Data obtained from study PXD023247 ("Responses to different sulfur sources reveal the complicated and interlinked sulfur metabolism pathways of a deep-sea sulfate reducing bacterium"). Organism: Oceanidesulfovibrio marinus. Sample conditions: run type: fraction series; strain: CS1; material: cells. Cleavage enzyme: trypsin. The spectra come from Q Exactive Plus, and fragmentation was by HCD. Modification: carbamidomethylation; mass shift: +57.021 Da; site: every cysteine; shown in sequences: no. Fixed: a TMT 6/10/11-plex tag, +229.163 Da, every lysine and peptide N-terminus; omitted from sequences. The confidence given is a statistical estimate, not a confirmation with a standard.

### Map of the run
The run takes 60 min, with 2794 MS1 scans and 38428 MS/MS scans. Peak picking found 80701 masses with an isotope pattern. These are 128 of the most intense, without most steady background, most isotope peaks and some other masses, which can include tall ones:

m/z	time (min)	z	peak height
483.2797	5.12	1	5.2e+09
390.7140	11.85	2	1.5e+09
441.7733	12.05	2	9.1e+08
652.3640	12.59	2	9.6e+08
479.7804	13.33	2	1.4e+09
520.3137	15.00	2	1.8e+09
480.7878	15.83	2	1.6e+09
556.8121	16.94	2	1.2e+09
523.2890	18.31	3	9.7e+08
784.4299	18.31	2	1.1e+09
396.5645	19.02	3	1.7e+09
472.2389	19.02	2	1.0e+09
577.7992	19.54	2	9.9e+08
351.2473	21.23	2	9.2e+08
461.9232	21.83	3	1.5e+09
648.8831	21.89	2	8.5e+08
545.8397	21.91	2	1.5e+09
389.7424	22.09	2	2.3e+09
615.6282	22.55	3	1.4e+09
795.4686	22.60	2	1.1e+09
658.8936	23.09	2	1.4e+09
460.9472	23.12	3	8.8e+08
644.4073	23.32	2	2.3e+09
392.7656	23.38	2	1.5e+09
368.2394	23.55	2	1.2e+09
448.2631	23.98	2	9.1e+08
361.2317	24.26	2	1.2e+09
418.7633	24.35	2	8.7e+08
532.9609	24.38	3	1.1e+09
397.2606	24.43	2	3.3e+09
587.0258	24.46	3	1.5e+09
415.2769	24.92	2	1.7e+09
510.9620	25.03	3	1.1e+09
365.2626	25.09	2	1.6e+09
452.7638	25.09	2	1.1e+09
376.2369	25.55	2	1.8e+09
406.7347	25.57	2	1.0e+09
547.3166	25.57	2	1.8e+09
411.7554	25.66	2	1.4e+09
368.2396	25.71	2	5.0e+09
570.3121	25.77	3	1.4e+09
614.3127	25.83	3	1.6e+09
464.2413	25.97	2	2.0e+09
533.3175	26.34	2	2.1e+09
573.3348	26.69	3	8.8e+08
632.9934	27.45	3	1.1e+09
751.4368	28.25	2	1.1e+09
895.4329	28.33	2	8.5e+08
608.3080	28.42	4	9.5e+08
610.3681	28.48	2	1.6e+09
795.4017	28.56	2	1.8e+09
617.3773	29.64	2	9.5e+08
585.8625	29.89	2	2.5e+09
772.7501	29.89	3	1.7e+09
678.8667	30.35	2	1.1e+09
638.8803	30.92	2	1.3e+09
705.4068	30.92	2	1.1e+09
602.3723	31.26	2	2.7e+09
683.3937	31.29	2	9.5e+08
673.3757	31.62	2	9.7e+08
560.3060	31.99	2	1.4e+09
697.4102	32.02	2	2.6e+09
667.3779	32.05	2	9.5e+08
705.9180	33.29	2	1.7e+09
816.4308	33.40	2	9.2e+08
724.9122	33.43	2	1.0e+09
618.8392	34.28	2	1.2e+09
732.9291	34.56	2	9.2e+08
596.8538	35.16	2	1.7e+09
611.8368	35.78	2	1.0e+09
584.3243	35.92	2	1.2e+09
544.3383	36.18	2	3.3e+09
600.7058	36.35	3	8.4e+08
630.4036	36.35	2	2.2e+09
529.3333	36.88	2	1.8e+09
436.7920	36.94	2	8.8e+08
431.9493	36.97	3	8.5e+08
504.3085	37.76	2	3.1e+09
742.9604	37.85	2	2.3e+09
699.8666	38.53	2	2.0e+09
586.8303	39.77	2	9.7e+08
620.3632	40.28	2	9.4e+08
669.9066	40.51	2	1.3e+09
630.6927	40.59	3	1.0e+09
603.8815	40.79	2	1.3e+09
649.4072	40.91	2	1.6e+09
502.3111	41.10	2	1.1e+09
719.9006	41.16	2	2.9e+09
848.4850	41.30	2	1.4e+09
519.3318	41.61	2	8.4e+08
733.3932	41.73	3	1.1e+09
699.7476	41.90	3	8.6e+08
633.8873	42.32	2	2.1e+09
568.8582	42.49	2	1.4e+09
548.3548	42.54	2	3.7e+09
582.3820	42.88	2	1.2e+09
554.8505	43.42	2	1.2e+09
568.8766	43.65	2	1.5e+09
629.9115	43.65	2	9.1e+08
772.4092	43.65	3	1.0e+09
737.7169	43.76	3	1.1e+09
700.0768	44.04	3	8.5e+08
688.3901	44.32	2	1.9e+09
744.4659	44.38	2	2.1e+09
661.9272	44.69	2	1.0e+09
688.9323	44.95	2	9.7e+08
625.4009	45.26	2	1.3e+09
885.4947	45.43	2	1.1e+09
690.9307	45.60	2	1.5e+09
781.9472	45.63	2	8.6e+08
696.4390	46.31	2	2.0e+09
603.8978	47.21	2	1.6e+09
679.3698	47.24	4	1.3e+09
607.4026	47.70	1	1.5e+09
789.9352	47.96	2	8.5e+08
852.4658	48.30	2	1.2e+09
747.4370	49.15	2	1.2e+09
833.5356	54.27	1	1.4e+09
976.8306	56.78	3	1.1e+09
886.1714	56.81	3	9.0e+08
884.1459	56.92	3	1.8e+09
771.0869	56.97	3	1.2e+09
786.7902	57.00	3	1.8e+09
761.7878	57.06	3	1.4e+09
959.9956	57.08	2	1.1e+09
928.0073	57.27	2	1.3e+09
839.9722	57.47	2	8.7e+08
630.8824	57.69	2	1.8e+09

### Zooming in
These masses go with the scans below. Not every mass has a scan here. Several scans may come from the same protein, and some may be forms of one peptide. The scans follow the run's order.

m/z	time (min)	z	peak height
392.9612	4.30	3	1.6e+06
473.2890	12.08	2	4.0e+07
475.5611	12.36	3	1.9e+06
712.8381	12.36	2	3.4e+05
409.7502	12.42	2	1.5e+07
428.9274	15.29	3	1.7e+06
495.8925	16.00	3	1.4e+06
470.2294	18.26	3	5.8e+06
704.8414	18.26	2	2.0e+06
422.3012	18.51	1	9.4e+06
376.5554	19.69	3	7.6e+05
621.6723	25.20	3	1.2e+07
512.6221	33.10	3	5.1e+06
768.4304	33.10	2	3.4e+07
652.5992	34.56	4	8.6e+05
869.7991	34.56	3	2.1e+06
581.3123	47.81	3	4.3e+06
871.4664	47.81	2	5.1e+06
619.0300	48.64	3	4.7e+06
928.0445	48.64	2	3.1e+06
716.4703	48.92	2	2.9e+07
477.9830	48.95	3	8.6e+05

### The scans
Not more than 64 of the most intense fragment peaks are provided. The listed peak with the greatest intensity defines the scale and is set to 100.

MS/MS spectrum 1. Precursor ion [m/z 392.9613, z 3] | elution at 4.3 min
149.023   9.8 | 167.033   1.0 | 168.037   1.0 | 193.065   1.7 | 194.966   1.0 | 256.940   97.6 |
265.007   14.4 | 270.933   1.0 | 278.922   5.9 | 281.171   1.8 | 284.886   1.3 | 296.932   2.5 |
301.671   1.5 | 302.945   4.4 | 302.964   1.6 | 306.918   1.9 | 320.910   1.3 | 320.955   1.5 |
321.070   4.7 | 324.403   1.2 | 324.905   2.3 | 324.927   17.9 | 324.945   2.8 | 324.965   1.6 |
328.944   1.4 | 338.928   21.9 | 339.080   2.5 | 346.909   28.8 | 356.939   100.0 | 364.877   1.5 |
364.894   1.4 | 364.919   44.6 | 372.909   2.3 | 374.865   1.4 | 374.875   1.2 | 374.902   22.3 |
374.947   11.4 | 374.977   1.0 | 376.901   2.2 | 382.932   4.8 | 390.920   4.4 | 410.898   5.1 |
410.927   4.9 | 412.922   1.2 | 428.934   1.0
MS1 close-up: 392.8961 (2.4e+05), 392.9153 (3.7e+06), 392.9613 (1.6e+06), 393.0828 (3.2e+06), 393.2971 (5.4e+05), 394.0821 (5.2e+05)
Proposed sequence: unidentified

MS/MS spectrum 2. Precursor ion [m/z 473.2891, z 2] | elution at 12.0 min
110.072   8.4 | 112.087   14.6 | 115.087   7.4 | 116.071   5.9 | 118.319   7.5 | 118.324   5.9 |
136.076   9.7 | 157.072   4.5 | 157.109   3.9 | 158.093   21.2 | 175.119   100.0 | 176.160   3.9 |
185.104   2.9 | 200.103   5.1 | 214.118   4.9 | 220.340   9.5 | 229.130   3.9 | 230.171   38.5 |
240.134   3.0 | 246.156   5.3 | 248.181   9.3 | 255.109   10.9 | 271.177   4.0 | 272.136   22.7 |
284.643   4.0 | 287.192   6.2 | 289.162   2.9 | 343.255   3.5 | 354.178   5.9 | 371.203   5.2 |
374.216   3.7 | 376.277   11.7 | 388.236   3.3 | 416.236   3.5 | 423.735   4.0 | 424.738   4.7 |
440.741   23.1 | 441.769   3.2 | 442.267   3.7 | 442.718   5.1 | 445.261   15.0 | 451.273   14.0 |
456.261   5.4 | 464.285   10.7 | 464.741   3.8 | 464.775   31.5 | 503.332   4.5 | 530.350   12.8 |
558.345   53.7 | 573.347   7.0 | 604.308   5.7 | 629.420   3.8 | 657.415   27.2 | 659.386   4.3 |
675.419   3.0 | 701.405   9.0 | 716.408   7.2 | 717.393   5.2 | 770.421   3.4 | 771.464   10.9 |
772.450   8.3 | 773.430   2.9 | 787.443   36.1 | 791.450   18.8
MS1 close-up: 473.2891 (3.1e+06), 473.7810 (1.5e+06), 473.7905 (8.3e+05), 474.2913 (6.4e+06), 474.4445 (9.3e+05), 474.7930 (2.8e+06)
Proposed sequence: GTGIVNR, 99%
From: Uracil permease (DQK91_11475, A0A6P1ZGP3)
Labelled peaks: 112.087 = imm. R-NH3 | 157.109 = y1-H2O+ | 158.093 = y1-NH3+ | 175.119 = y1+ | 214.118 = int. VN | 230.171 = whole tag | 272.136 = y2-NH3+ | 287.192 = b1+ | 289.162 = y2+ | 371.203 = y3-NH3+ | 388.236 = b2+ | 445.261 = b3+ | 464.285 = precursor-H2O++ | 464.775 = precursor-NH3++ | 530.350 = a4+ | 558.345 = b4+ | 629.420 = a5+ | 657.415 = b5+ | 659.386 = y6+ | 771.464 = b6+

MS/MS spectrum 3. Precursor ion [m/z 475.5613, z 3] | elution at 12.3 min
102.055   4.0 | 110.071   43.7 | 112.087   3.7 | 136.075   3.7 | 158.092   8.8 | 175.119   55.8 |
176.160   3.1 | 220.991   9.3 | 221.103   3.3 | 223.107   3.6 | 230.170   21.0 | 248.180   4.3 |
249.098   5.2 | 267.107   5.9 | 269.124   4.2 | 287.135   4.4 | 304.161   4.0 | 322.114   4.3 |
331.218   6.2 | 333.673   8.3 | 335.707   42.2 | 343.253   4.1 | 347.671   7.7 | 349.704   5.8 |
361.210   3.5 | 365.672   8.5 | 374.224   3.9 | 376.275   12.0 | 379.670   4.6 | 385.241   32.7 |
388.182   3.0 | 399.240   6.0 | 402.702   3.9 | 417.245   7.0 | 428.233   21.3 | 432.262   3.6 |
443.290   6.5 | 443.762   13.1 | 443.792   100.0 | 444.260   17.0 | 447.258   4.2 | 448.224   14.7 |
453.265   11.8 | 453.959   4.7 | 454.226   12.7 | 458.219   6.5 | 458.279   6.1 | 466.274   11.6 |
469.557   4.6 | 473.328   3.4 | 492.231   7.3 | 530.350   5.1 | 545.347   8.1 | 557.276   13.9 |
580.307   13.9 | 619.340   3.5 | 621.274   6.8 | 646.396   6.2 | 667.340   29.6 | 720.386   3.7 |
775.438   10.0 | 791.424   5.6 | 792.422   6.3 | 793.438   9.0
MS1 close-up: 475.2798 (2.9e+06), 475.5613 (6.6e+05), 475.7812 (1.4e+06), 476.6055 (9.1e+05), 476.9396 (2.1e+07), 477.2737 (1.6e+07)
Proposed sequence: M(ox)DEHSYLER, 99%
From: GAF domain-containing protein (DQK91_06340, A0A6P1ZLT8)
Labelled peaks: 102.055 = imm. E | 110.071 = imm. H | 112.087 = imm. R-NH3 | 136.075 = imm. Y | 158.092 = y1-NH3+ | 175.119 = y1+ | 230.170 = whole tag | 287.135 = y2-NH3+ | 304.161 = y2+ | 379.670 = b4++ | 402.702 = y6++ | 417.245 = y3+ | 428.233 = b2-CH4SO+ | 454.226 = precursor-CH4SO+++ | 458.219 = y7-H2O++ | 469.557 = precursor-H2O+++ | 492.231 = b2+ | 557.276 = b3-CH4SO+ | 580.307 = y4+ | 621.274 = b3+ | 667.340 = y5+

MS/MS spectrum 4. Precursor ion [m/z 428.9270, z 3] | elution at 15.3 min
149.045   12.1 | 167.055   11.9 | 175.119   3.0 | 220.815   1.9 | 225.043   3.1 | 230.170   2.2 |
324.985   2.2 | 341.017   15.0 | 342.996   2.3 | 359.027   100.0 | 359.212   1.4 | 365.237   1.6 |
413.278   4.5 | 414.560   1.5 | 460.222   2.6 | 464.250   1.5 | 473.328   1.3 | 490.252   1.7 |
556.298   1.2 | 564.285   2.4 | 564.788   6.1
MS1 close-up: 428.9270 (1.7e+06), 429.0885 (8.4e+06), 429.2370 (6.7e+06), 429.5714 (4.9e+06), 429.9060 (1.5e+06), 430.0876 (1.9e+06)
Proposed sequence: DDVPRPK, 25%
From: phosphoglycolate phosphatase (E8L03_06020, A0ABX6ND32), if the peptide is right
Labelled peaks: 230.170 = whole tag | 413.278 = y5++ | 460.222 = b2+ | 473.328 = y2+

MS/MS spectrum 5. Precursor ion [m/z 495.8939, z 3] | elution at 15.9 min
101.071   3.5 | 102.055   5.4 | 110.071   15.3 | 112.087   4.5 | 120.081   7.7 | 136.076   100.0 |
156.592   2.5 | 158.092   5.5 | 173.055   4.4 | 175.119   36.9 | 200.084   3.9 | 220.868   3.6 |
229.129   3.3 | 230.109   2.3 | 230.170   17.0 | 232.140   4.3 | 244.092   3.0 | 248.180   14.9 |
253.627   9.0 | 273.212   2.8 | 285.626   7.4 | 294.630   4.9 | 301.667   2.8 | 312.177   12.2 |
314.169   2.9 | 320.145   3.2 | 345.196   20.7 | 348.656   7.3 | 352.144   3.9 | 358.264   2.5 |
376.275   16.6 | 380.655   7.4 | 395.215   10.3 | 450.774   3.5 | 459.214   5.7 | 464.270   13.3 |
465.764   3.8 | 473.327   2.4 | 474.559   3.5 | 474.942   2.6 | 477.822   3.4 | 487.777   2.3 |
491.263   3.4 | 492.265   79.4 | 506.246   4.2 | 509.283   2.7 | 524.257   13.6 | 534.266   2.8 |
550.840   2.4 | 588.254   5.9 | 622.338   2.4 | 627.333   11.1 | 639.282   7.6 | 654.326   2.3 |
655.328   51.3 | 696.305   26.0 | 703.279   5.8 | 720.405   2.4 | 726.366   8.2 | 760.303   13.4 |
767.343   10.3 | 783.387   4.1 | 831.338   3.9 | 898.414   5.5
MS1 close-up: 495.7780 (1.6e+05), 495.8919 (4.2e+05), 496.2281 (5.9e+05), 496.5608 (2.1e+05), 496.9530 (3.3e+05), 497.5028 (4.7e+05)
Proposed sequence: DFYAGDEM(ox)HR, 99%
From: Cyclophilin-like domain-containing protein (DQK91_16420, A0A6P1ZD12)
Labelled peaks: 102.055 = imm. E | 110.071 = imm. H | 112.087 = imm. R-NH3 | 120.081 = imm. F | 136.076 = imm. Y | 156.592 = y2++ | 158.092 = y1-NH3+ | 173.055 = int. GD | 175.119 = y1+ | 230.109 = y3++ | 230.170 = whole tag | 244.092 = int. AGD | 285.626 = y4-H2O++ | 294.630 = y4++ | 312.177 = y2+ | 320.145 = y5-CH4SO++ | 345.196 = b1+ | 348.656 = y6-CH4SO++ | 352.144 = y5++ | 380.655 = y6++ | 395.215 = y3-CH4SO+ | 459.214 = y3+ | 464.270 = a2+ | 474.559 = precursor-CH4SO+++ | 492.265 = b2+ | 524.257 = y4-CH4SO+ | 588.254 = y4+ | 627.333 = a3+ | 639.282 = y5-CH4SO+ | 655.328 = b3+ | 696.305 = y6-CH4SO+ | 703.279 = y5+ | 726.366 = b4+ | 760.303 = y6+ | 767.343 = y7-CH4SO+ | 783.387 = b5+ | 831.338 = y7+ | 898.414 = b6+

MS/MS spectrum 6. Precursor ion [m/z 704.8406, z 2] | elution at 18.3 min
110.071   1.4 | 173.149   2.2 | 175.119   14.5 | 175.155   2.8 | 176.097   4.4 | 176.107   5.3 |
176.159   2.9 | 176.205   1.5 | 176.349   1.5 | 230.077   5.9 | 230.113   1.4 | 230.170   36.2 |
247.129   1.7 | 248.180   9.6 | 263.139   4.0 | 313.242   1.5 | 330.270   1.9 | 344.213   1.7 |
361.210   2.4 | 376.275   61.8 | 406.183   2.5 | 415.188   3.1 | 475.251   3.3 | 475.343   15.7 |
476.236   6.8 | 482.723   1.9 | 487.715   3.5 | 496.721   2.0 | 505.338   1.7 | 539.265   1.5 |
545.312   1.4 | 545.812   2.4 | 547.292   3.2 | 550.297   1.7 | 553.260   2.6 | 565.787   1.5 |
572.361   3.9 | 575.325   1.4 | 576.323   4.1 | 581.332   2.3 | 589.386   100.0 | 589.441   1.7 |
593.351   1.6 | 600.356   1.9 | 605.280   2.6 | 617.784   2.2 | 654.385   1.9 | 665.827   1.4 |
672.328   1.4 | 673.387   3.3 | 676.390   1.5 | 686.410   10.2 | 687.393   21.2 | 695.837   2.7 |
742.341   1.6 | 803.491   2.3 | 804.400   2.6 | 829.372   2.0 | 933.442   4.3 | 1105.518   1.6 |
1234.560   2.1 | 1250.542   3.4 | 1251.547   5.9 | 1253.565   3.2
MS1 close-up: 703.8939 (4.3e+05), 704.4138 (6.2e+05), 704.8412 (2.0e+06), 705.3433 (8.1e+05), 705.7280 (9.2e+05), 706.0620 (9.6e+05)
Compared with scan 3, the neutral mass is about 16.00 Da lighter. Shared peaks include scan 3's y1+. Moved by the same mass: that scan's b2+ to 476.236, b3+ to 605.280.
Proposed sequence: MDEHSYLER, 90%
From: GAF domain-containing protein (DQK91_06340, A0A6P1ZLT8)
Labelled peaks: 110.071 = imm. H | 175.119 = y1+ | 230.170 = whole tag | 361.210 = b1+ | 406.183 = b5-H2O++ | 415.188 = b5++ | 476.236 = b2+ | 487.715 = b6-H2O++ | 496.721 = b6++ | 553.260 = b7++ | 605.280 = b3+ | 617.784 = b8++ | 695.837 = precursor-H2O++ | 742.341 = b4+ | 804.400 = y6+ | 829.372 = b5+ | 933.442 = y7+ | 1105.518 = b7+ | 1234.560 = b8+

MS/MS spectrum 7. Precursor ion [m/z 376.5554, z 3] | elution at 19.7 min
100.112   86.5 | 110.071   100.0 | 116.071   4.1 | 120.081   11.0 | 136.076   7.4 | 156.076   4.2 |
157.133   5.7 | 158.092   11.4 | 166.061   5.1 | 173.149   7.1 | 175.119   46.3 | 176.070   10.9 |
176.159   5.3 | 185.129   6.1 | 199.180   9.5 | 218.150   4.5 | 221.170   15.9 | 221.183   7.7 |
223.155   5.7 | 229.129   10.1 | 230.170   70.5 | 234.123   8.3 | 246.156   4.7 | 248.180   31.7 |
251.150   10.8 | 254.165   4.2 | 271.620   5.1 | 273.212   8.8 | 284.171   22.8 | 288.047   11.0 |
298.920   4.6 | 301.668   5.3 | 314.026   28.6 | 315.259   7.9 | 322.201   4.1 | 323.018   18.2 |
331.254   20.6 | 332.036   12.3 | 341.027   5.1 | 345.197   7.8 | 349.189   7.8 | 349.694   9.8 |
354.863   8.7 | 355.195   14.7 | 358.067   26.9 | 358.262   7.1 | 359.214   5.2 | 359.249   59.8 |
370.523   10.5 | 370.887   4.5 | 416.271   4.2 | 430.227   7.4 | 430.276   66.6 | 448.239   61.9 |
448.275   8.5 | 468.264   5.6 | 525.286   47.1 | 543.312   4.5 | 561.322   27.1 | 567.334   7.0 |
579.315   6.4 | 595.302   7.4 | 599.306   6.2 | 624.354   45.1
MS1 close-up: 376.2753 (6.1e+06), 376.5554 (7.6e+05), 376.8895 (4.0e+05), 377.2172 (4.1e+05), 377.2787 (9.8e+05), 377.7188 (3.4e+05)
Proposed sequence: W(diox)LHALAR, 90%
From: Transcriptional regulator (DQK91_16020, A0A6P1ZCQ5)
Labelled peaks: 110.071 = imm. H | 158.092 = y1-NH3+ | 175.119 = y1+ | 229.129 = y2-NH3+ | 230.170 = whole tag | 246.156 = y2+ | 284.171 = y5++ | 349.694 = b3++ | 430.276 = y4+ | 448.239 = b1+ | 468.264 = b6-H2O++ | 543.312 = b2-H2O+ | 561.322 = b2+ | 567.334 = y5+

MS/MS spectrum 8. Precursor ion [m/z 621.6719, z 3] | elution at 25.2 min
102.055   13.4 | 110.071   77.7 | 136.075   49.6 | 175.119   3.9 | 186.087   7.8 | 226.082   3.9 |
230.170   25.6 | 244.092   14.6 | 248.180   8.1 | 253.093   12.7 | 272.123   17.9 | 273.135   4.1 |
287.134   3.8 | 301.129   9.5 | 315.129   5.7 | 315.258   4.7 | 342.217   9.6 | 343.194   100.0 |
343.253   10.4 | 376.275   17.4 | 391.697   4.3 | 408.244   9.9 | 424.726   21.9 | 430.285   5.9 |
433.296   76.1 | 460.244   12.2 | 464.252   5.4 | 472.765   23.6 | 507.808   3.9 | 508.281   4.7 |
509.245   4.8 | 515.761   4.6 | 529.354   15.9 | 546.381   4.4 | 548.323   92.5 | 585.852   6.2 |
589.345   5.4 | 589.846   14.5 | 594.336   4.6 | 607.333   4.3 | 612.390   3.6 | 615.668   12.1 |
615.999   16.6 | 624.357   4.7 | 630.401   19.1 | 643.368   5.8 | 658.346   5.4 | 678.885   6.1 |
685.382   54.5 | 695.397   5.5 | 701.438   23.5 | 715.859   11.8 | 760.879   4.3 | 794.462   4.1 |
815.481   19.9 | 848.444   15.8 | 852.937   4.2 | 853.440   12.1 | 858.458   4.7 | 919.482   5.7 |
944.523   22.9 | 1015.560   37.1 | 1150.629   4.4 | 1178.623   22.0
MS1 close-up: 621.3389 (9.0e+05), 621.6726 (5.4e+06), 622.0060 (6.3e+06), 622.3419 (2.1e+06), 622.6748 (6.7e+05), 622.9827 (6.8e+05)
Proposed sequence: LSVTANEAYHDGK, 99%
From: Cyclophilin-like domain-containing protein (DQK91_16420, A0A6P1ZD12)
Labelled peaks: 102.055 = imm. E | 110.071 = imm. H | 136.075 = imm. Y | 186.087 = int. AN | 226.082 = int. NE-H2O | 230.170 = whole tag | 244.092 = int. NE | 253.093 = int. HD | 273.135 = int. YH-CO | 287.134 = int. TAN | 301.129 = int. YH | 315.129 = int. ANE | 315.258 = a1+ | 343.194 = y4++ | 343.253 = b1+ | 376.275 = y1+ | 424.726 = y5++ | 430.285 = b2+ | 433.296 = y2+ | 460.244 = y6++ | 515.761 = y7-H2O++ | 529.354 = b3+ | 548.323 = y3+ | 612.390 = b4-H2O+ | 615.668 = precursor-H2O+++ | 615.999 = precursor-NH3+++ | 630.401 = b4+ | 658.346 = b10++ | 685.382 = y4+ | 701.438 = b5+ | 715.859 = b11++ | 760.879 = y12++ | 815.481 = b6+ | 848.444 = y5+ | 919.482 = y6+ | 944.523 = b7+ | 1015.560 = b8+ | 1150.629 = a9+ | 1178.623 = b9+

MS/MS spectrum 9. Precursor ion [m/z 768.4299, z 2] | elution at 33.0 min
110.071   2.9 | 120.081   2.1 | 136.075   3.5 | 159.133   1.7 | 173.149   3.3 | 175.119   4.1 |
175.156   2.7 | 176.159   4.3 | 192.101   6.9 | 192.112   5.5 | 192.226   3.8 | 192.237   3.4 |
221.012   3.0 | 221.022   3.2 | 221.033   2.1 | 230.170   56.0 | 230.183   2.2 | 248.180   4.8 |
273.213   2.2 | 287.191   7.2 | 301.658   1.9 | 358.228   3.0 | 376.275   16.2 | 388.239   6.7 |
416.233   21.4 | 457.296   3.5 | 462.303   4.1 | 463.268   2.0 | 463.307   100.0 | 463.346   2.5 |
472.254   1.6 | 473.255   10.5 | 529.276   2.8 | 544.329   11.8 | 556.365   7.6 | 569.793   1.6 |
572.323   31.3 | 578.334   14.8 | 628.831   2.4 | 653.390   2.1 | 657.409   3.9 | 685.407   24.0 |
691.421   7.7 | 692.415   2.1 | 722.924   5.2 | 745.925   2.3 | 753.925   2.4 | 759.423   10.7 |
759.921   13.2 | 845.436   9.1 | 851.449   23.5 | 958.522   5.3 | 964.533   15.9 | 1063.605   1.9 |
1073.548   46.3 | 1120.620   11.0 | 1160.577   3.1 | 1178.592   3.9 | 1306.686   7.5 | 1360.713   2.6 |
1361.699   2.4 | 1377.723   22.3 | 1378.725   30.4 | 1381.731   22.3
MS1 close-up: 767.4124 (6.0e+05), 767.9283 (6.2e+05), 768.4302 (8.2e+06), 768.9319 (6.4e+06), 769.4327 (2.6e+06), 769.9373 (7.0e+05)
Proposed sequence: GEGVICLDSK, 99%
From: GAF domain-containing protein (DQK91_06340, A0A6P1ZLT8)
Labelled peaks: 230.170 = whole tag | 287.191 = b1+ | 376.275 = y1+ | 388.239 = a2+ | 416.233 = b2+ | 463.307 = y2+ | 473.255 = b3+ | 544.329 = a4+ | 572.323 = b4+ | 578.334 = y3+ | 657.409 = a5+ | 685.407 = b5+ | 691.421 = y4+ | 759.423 = precursor-H2O++ | 759.921 = precursor-NH3++ | 845.436 = b6+ | 851.449 = y5+ | 958.522 = b7+ | 964.533 = y6+ | 1063.605 = y7+ | 1073.548 = b8+ | 1120.620 = y8+ | 1160.577 = b9+

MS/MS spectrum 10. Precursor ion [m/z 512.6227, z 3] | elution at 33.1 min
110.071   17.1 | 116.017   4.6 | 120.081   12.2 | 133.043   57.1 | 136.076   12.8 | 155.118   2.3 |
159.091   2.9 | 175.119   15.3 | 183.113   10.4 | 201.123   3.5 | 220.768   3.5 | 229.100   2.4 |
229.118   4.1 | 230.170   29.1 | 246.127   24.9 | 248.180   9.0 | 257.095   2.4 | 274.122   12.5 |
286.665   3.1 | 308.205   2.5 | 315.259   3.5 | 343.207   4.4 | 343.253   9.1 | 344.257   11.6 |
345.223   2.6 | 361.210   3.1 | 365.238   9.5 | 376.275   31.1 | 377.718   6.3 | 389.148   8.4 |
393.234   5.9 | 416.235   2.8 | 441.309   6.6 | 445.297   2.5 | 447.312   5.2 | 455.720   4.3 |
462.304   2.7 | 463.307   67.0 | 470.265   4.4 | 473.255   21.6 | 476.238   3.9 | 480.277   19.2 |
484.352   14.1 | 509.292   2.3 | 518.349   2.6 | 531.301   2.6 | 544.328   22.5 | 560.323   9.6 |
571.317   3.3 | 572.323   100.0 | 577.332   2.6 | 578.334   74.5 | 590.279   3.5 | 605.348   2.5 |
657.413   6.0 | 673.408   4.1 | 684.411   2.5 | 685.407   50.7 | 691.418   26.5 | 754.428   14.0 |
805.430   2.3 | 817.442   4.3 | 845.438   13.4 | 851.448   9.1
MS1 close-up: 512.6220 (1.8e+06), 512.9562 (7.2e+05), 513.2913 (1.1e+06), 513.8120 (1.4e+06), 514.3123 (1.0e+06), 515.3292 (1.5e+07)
Same neutral mass as scan 9, in a different charge state and at about the same time. Recurring here: scan 9's b4+, b5+, b6+, y1+, y2+, y3+, y4+ and y5+.
Proposed sequence: GEGVICLDSK, 99%
From: GAF domain-containing protein (DQK91_06340, A0A6P1ZLT8)
Labelled peaks: 133.043 = imm. C(cam) | 201.123 = int. LD-CO | 229.118 = int. LD | 230.170 = whole tag | 246.127 = int. IC-CO | 274.122 = int. IC | 376.275 = y1+ | 389.148 = int. CLD | 416.235 = b2+ | 445.297 = y2-H2O+ | 463.307 = y2+ | 473.255 = b3+ | 544.328 = a4+ | 560.323 = y3-H2O+ | 572.323 = b4+ | 578.334 = y3+ | 657.413 = a5+ | 673.408 = y4-H2O+ | 685.407 = b5+ | 691.418 = y4+ | 817.442 = a6+ | 845.438 = b6+ | 851.448 = y5+

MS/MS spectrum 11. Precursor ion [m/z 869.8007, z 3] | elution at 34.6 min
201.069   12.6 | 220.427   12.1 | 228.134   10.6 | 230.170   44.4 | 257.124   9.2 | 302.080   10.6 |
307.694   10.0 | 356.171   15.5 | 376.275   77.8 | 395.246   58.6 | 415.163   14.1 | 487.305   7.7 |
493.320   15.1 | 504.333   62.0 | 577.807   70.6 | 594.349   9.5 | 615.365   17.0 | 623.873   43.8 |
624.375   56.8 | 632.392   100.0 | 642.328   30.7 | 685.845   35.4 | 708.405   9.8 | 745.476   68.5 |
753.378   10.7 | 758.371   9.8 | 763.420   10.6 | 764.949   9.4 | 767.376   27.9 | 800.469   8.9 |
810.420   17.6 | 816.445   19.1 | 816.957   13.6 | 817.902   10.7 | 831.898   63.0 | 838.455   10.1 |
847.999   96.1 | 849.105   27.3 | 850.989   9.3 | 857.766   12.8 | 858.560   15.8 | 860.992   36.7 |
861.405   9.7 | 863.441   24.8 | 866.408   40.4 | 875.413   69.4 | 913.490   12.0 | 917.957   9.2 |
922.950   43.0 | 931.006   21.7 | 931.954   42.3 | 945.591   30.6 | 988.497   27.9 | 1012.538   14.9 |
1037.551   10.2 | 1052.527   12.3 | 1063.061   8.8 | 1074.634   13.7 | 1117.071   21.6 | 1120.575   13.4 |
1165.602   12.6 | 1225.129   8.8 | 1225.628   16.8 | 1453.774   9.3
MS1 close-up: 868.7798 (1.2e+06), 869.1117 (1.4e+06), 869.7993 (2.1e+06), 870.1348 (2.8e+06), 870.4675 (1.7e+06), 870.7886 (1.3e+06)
Proposed sequence: SKDYSDESYESLIQQK, 99%
From: diguanylate cyclase (DQK91_06780, A0A6P1ZM19)
Labelled peaks: 230.170 = whole tag | 257.124 = int. QQ | 376.275 = y1+ | 395.246 = b3++ | 487.305 = y2-NH3+ | 504.333 = y2+ | 577.807 = b6++ | 615.365 = y3-NH3+ | 632.392 = y3+ | 642.328 = b7++ | 685.845 = b8++ | 745.476 = y4+ | 758.371 = b9-H2O++ | 767.376 = b9++ | 831.898 = b10++ | 858.560 = y5+ | 866.408 = b11-H2O++ | 875.413 = b11++ | 922.950 = b12-H2O++ | 931.954 = b12++ | 945.591 = y6+ | 988.497 = b13++ | 1052.527 = b14++ | 1074.634 = y7+ | 1453.774 = y10+

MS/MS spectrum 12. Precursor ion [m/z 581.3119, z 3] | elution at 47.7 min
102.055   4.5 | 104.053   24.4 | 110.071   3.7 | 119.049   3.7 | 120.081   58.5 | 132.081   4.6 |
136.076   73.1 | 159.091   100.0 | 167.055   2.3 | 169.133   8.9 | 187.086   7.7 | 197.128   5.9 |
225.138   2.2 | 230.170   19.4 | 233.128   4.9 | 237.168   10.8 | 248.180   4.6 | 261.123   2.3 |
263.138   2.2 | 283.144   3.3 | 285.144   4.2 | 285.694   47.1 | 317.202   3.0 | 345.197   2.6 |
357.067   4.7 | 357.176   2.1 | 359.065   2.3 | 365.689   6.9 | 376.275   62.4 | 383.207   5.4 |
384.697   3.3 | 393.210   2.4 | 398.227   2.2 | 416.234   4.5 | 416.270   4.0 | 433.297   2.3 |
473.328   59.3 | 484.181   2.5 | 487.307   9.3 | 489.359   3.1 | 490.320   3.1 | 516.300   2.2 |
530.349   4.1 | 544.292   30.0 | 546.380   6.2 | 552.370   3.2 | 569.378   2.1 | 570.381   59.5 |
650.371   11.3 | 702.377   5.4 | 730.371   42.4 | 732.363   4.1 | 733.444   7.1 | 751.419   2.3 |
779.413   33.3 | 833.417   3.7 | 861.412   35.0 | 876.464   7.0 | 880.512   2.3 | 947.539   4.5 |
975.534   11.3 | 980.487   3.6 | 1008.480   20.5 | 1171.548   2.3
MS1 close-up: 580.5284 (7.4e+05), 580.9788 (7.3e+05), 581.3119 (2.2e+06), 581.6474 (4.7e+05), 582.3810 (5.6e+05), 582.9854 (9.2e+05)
Proposed sequence: DAQWMFYPPK at M+1, 99%
From: Cyclophilin-like domain-containing protein (DQK91_16420, A0A6P1ZD12)
Labelled peaks: 104.053 = imm. M | 120.081 = imm. F | 136.076 = imm. Y | 159.091 = imm. W | 230.170 = whole tag | 233.128 = int. YP-CO | 237.168 = y2++ | 261.123 = int. YP | 285.694 = y3++ | 317.202 = a1+ | 345.197 = b1+ | 376.275 = y1+ | 398.227 = b2-H2O+ | 416.234 = b2+ | 473.328 = y2+ | 516.300 = a3+ | 544.292 = b3+ | 552.370 = y3-H2O+ | 570.381 = y3+ | 702.377 = a4+ | 730.371 = b4+ | 733.444 = y4+ | 833.417 = a5+ | 861.412 = b5+ | 880.512 = y5+ | 980.487 = a6+ | 1008.480 = b6+ | 1171.548 = b7+

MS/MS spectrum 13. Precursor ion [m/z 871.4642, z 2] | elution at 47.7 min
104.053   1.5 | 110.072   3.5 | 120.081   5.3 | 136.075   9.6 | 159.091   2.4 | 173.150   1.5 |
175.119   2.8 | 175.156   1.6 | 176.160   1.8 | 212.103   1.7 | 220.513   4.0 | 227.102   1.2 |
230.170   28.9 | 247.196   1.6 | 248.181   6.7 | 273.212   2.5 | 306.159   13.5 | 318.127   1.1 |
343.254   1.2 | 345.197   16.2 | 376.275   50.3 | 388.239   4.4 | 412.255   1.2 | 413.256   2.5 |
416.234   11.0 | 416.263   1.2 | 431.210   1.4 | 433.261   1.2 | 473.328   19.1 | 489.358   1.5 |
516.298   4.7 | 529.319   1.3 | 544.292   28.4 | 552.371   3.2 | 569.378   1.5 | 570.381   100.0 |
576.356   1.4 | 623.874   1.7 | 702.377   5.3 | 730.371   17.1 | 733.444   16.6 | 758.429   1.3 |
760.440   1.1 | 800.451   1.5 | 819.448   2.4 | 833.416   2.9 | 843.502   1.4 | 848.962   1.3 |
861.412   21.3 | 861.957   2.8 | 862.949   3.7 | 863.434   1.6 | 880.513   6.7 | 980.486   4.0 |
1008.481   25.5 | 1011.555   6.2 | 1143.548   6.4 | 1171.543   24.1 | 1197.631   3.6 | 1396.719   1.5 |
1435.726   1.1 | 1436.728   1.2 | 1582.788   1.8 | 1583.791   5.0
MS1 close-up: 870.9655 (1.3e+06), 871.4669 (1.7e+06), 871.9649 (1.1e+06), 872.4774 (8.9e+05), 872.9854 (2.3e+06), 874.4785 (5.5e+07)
Proposed sequence: DAQWMFYPPK at M+1, 99%
From: Cyclophilin-like domain-containing protein (DQK91_16420, A0A6P1ZD12)
Labelled peaks: 104.053 = imm. M | 120.081 = imm. F | 136.075 = imm. Y | 159.091 = imm. W | 230.170 = whole tag | 318.127 = int. WM | 345.197 = b1+ | 376.275 = y1+ | 388.239 = a2+ | 416.234 = b2+ | 473.328 = y2+ | 516.298 = a3+ | 544.292 = b3+ | 552.371 = y3-H2O+ | 570.381 = y3+ | 702.377 = a4+ | 730.371 = b4+ | 733.444 = y4+ | 833.416 = a5+ | 861.412 = b5+ | 861.957 = precursor-H2O++ | 880.513 = y5+ | 980.486 = a6+ | 1008.481 = b6+ | 1011.555 = y6+ | 1143.548 = a7+ | 1171.543 = b7+ | 1197.631 = y7+ | 1396.719 = y9+

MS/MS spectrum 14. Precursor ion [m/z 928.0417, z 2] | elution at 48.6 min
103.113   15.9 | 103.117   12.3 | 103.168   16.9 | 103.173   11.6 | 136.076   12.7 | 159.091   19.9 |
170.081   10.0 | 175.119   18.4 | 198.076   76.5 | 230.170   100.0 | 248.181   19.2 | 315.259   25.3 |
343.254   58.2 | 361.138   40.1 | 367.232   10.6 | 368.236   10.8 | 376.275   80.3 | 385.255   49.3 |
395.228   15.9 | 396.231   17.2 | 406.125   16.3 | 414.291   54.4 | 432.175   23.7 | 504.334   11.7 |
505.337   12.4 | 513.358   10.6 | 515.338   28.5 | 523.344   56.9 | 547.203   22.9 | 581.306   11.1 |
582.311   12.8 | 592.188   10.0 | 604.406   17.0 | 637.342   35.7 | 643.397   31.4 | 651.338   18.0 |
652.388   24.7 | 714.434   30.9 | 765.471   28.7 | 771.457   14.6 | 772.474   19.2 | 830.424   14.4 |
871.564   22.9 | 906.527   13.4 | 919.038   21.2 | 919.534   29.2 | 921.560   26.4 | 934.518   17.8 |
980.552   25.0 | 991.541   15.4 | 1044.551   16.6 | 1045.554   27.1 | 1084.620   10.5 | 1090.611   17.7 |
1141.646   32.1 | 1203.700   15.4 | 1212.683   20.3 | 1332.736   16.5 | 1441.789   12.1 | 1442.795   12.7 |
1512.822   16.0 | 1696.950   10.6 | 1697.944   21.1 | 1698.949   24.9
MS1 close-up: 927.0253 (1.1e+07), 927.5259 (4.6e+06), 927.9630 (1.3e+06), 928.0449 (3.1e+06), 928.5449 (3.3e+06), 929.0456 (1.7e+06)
Proposed sequence: LATQAGYGVLEFK, 99%
From: ABC transporter ATP-binding protein (E8L03_16250, A0ABX6NIG4)
Labelled peaks: 136.076 = imm. Y | 230.170 = whole tag | 315.259 = a1+ | 343.254 = b1+ | 376.275 = y1+ | 414.291 = b2+ | 515.338 = b3+ | 523.344 = y2+ | 643.397 = b4+ | 652.388 = y3+ | 714.434 = b5+ | 765.471 = y4+ | 771.457 = b6+ | 906.527 = a7+ | 919.038 = precursor-H2O++ | 919.534 = precursor-NH3++ | 921.560 = y6+ | 934.518 = b7+ | 991.541 = b8+ | 1084.620 = y7+ | 1090.611 = b9+ | 1141.646 = y8+ | 1203.700 = b10+ | 1212.683 = y9+ | 1332.736 = b11+ | 1441.789 = y11+ | 1442.795 = y11+ M+1 | 1512.822 = y12+

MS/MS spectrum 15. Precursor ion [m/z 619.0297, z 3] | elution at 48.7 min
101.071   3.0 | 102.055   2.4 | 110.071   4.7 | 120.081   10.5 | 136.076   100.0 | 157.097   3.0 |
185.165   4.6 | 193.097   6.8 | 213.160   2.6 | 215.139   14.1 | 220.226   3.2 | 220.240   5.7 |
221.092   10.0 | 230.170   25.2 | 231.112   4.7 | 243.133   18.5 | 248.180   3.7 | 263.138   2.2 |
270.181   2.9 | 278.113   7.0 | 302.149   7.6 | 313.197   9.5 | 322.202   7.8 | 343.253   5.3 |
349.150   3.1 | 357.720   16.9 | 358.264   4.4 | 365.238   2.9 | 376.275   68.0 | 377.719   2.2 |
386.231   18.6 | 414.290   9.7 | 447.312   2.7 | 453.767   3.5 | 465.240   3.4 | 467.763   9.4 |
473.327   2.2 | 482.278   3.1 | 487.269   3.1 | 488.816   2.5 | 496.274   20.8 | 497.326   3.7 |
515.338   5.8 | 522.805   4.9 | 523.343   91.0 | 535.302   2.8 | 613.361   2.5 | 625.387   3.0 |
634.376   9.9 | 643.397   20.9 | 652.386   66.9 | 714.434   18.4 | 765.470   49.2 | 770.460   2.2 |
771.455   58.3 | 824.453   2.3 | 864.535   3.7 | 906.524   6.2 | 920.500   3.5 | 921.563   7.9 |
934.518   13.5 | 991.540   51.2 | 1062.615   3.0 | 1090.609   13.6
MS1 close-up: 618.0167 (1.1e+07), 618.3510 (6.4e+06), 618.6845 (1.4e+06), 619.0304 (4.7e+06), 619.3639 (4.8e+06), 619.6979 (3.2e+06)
Same neutral mass as scan 14, in a different charge state and at about the same time. Shared peaks include that scan's b7+, b8+, b9+, y1+, y2+, y3+, y4+ and y6+.
Proposed sequence: LATQAGYGVLEFK, 99%
From: ABC transporter ATP-binding protein (E8L03_16250, A0ABX6NIG4)
Labelled peaks: 101.071 = imm. Q | 102.055 = imm. E | 120.081 = imm. F | 136.076 = imm. Y | 157.097 = int. GV | 185.165 = int. VL-CO | 193.097 = int. GY-CO | 213.160 = int. VL | 215.139 = int. LE-CO | 221.092 = int. GY | 230.170 = whole tag | 243.133 = int. LE | 270.181 = int. GVL | 278.113 = int. GYG | 343.253 = b1+ | 349.150 = int. AGYG | 358.264 = y1-H2O+ | 376.275 = y1+ | 414.290 = b2+ | 497.326 = b3-H2O+ | 515.338 = b3+ | 523.343 = y2+ | 625.387 = b4-H2O+ | 634.376 = y3-H2O+ | 643.397 = b4+ | 652.386 = y3+ | 714.434 = b5+ | 765.470 = y4+ | 771.455 = b6+ | 864.535 = y5+ | 906.524 = a7+ | 921.563 = y6+ | 934.518 = b7+ | 991.540 = b8+ | 1062.615 = a9+ | 1090.609 = b9+

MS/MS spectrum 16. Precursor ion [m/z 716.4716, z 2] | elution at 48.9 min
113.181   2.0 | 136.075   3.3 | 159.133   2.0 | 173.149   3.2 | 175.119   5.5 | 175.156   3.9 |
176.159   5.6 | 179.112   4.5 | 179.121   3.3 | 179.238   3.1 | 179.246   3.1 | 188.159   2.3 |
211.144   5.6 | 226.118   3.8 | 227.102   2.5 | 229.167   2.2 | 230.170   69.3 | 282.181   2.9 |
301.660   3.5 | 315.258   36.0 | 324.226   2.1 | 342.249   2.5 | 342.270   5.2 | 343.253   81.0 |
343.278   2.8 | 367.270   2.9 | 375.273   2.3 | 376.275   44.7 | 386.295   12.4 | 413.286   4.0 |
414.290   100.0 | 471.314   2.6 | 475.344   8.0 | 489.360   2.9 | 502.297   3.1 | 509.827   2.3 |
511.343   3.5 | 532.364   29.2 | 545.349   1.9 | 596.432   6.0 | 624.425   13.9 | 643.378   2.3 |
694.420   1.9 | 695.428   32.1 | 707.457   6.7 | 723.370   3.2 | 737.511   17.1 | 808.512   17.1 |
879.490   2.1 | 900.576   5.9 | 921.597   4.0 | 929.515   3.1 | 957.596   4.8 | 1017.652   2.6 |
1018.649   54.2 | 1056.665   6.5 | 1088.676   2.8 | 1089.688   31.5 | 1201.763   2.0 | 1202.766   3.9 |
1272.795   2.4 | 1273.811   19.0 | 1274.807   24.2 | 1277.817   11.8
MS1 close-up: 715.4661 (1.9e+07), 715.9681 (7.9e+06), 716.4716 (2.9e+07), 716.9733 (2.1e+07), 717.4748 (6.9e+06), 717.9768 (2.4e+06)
Proposed sequence: IAPIIYGVK, 99%
From: Uracil permease (DQK91_11475, A0A6P1ZGP3)
Labelled peaks: 136.075 = imm. Y | 211.144 = int. PI | 230.170 = whole tag | 282.181 = int. API | 315.258 = a1+ | 324.226 = int. PII | 343.253 = b1+ | 376.275 = y1+ | 386.295 = a2+ | 414.290 = b2+ | 475.344 = y2+ | 509.827 = y7++ | 511.343 = b3+ | 532.364 = y3+ | 545.349 = y8++ | 596.432 = a4+ | 624.425 = b4+ | 643.378 = int. PIIYGV | 695.428 = y4+ | 737.511 = b5+ | 808.512 = y5+ | 900.576 = b6+ | 921.597 = y6+ | 957.596 = b7+ | 1018.649 = y7+ | 1056.665 = b8+ | 1089.688 = y8+

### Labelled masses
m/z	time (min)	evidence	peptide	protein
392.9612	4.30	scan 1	no label	-
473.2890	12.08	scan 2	GTGIVNR	Uracil permease (A0A6P1ZGP3)
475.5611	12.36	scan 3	M(ox)DEHSYLER	GAF domain-containing protein (A0A6P1ZLT8)
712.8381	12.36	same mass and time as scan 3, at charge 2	M(ox)DEHSYLER	GAF domain-containing protein (A0A6P1ZLT8)
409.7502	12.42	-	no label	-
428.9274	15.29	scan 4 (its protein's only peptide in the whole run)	DDVPRPK (only a guess)	phosphoglycolate phosphatase (A0ABX6ND32), if the peptide is right (rests on one peptide)
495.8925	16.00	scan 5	DFYAGDEM(ox)HR	Cyclophilin-like domain-containing protein (A0A6P1ZD12)
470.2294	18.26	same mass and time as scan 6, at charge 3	MDEHSYLER	GAF domain-containing protein (A0A6P1ZLT8)
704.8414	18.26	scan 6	MDEHSYLER	GAF domain-containing protein (A0A6P1ZLT8)
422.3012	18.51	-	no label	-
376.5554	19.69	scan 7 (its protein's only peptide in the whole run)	W(diox)LHALAR	Transcriptional regulator (A0A6P1ZCQ5) (rests on one peptide)
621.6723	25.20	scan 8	LSVTANEAYHDGK	Cyclophilin-like domain-containing protein (A0A6P1ZD12)
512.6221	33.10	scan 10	GEGVICLDSK	GAF domain-containing protein (A0A6P1ZLT8)
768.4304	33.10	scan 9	GEGVICLDSK	GAF domain-containing protein (A0A6P1ZLT8)
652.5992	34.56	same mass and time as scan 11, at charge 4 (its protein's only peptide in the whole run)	SKDYSDESYESLIQQK	diguanylate cyclase (A0A6P1ZM19) (rests on one peptide)
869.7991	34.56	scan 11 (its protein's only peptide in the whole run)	SKDYSDESYESLIQQK	diguanylate cyclase (A0A6P1ZM19) (rests on one peptide)
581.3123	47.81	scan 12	DAQWMFYPPK at M+1	Cyclophilin-like domain-containing protein (A0A6P1ZD12)
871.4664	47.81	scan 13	DAQWMFYPPK at M+1	Cyclophilin-like domain-containing protein (A0A6P1ZD12)
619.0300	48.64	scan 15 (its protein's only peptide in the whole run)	LATQAGYGVLEFK	ABC transporter ATP-binding protein (A0ABX6NIG4) (rests on one peptide)
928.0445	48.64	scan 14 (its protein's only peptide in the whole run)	LATQAGYGVLEFK	ABC transporter ATP-binding protein (A0ABX6NIG4) (rests on one peptide)
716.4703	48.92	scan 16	IAPIIYGVK	Uracil permease (A0A6P1ZGP3)
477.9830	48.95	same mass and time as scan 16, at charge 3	IAPIIYGVK	Uracil permease (A0A6P1ZGP3)

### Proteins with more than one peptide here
- Scans 2 and 16: 2 peptides of Uracil permease (DQK91_11475, A0A6P1ZGP3). These scans cover residues 70-78 and 107-113 of its 418 residues.
- Scans 3, 6, 9 and 10: 2 peptides of GAF domain-containing protein (DQK91_06340, A0A6P1ZLT8). These scans cover residues 1-9 and 104-113 of its 343 residues.
- Scans 5, 8, 12 and 13: 3 peptides of Cyclophilin-like domain-containing protein (DQK91_16420, A0A6P1ZD12). These scans cover residues 77-86, 88-100 and 119-128 of its 278 residues.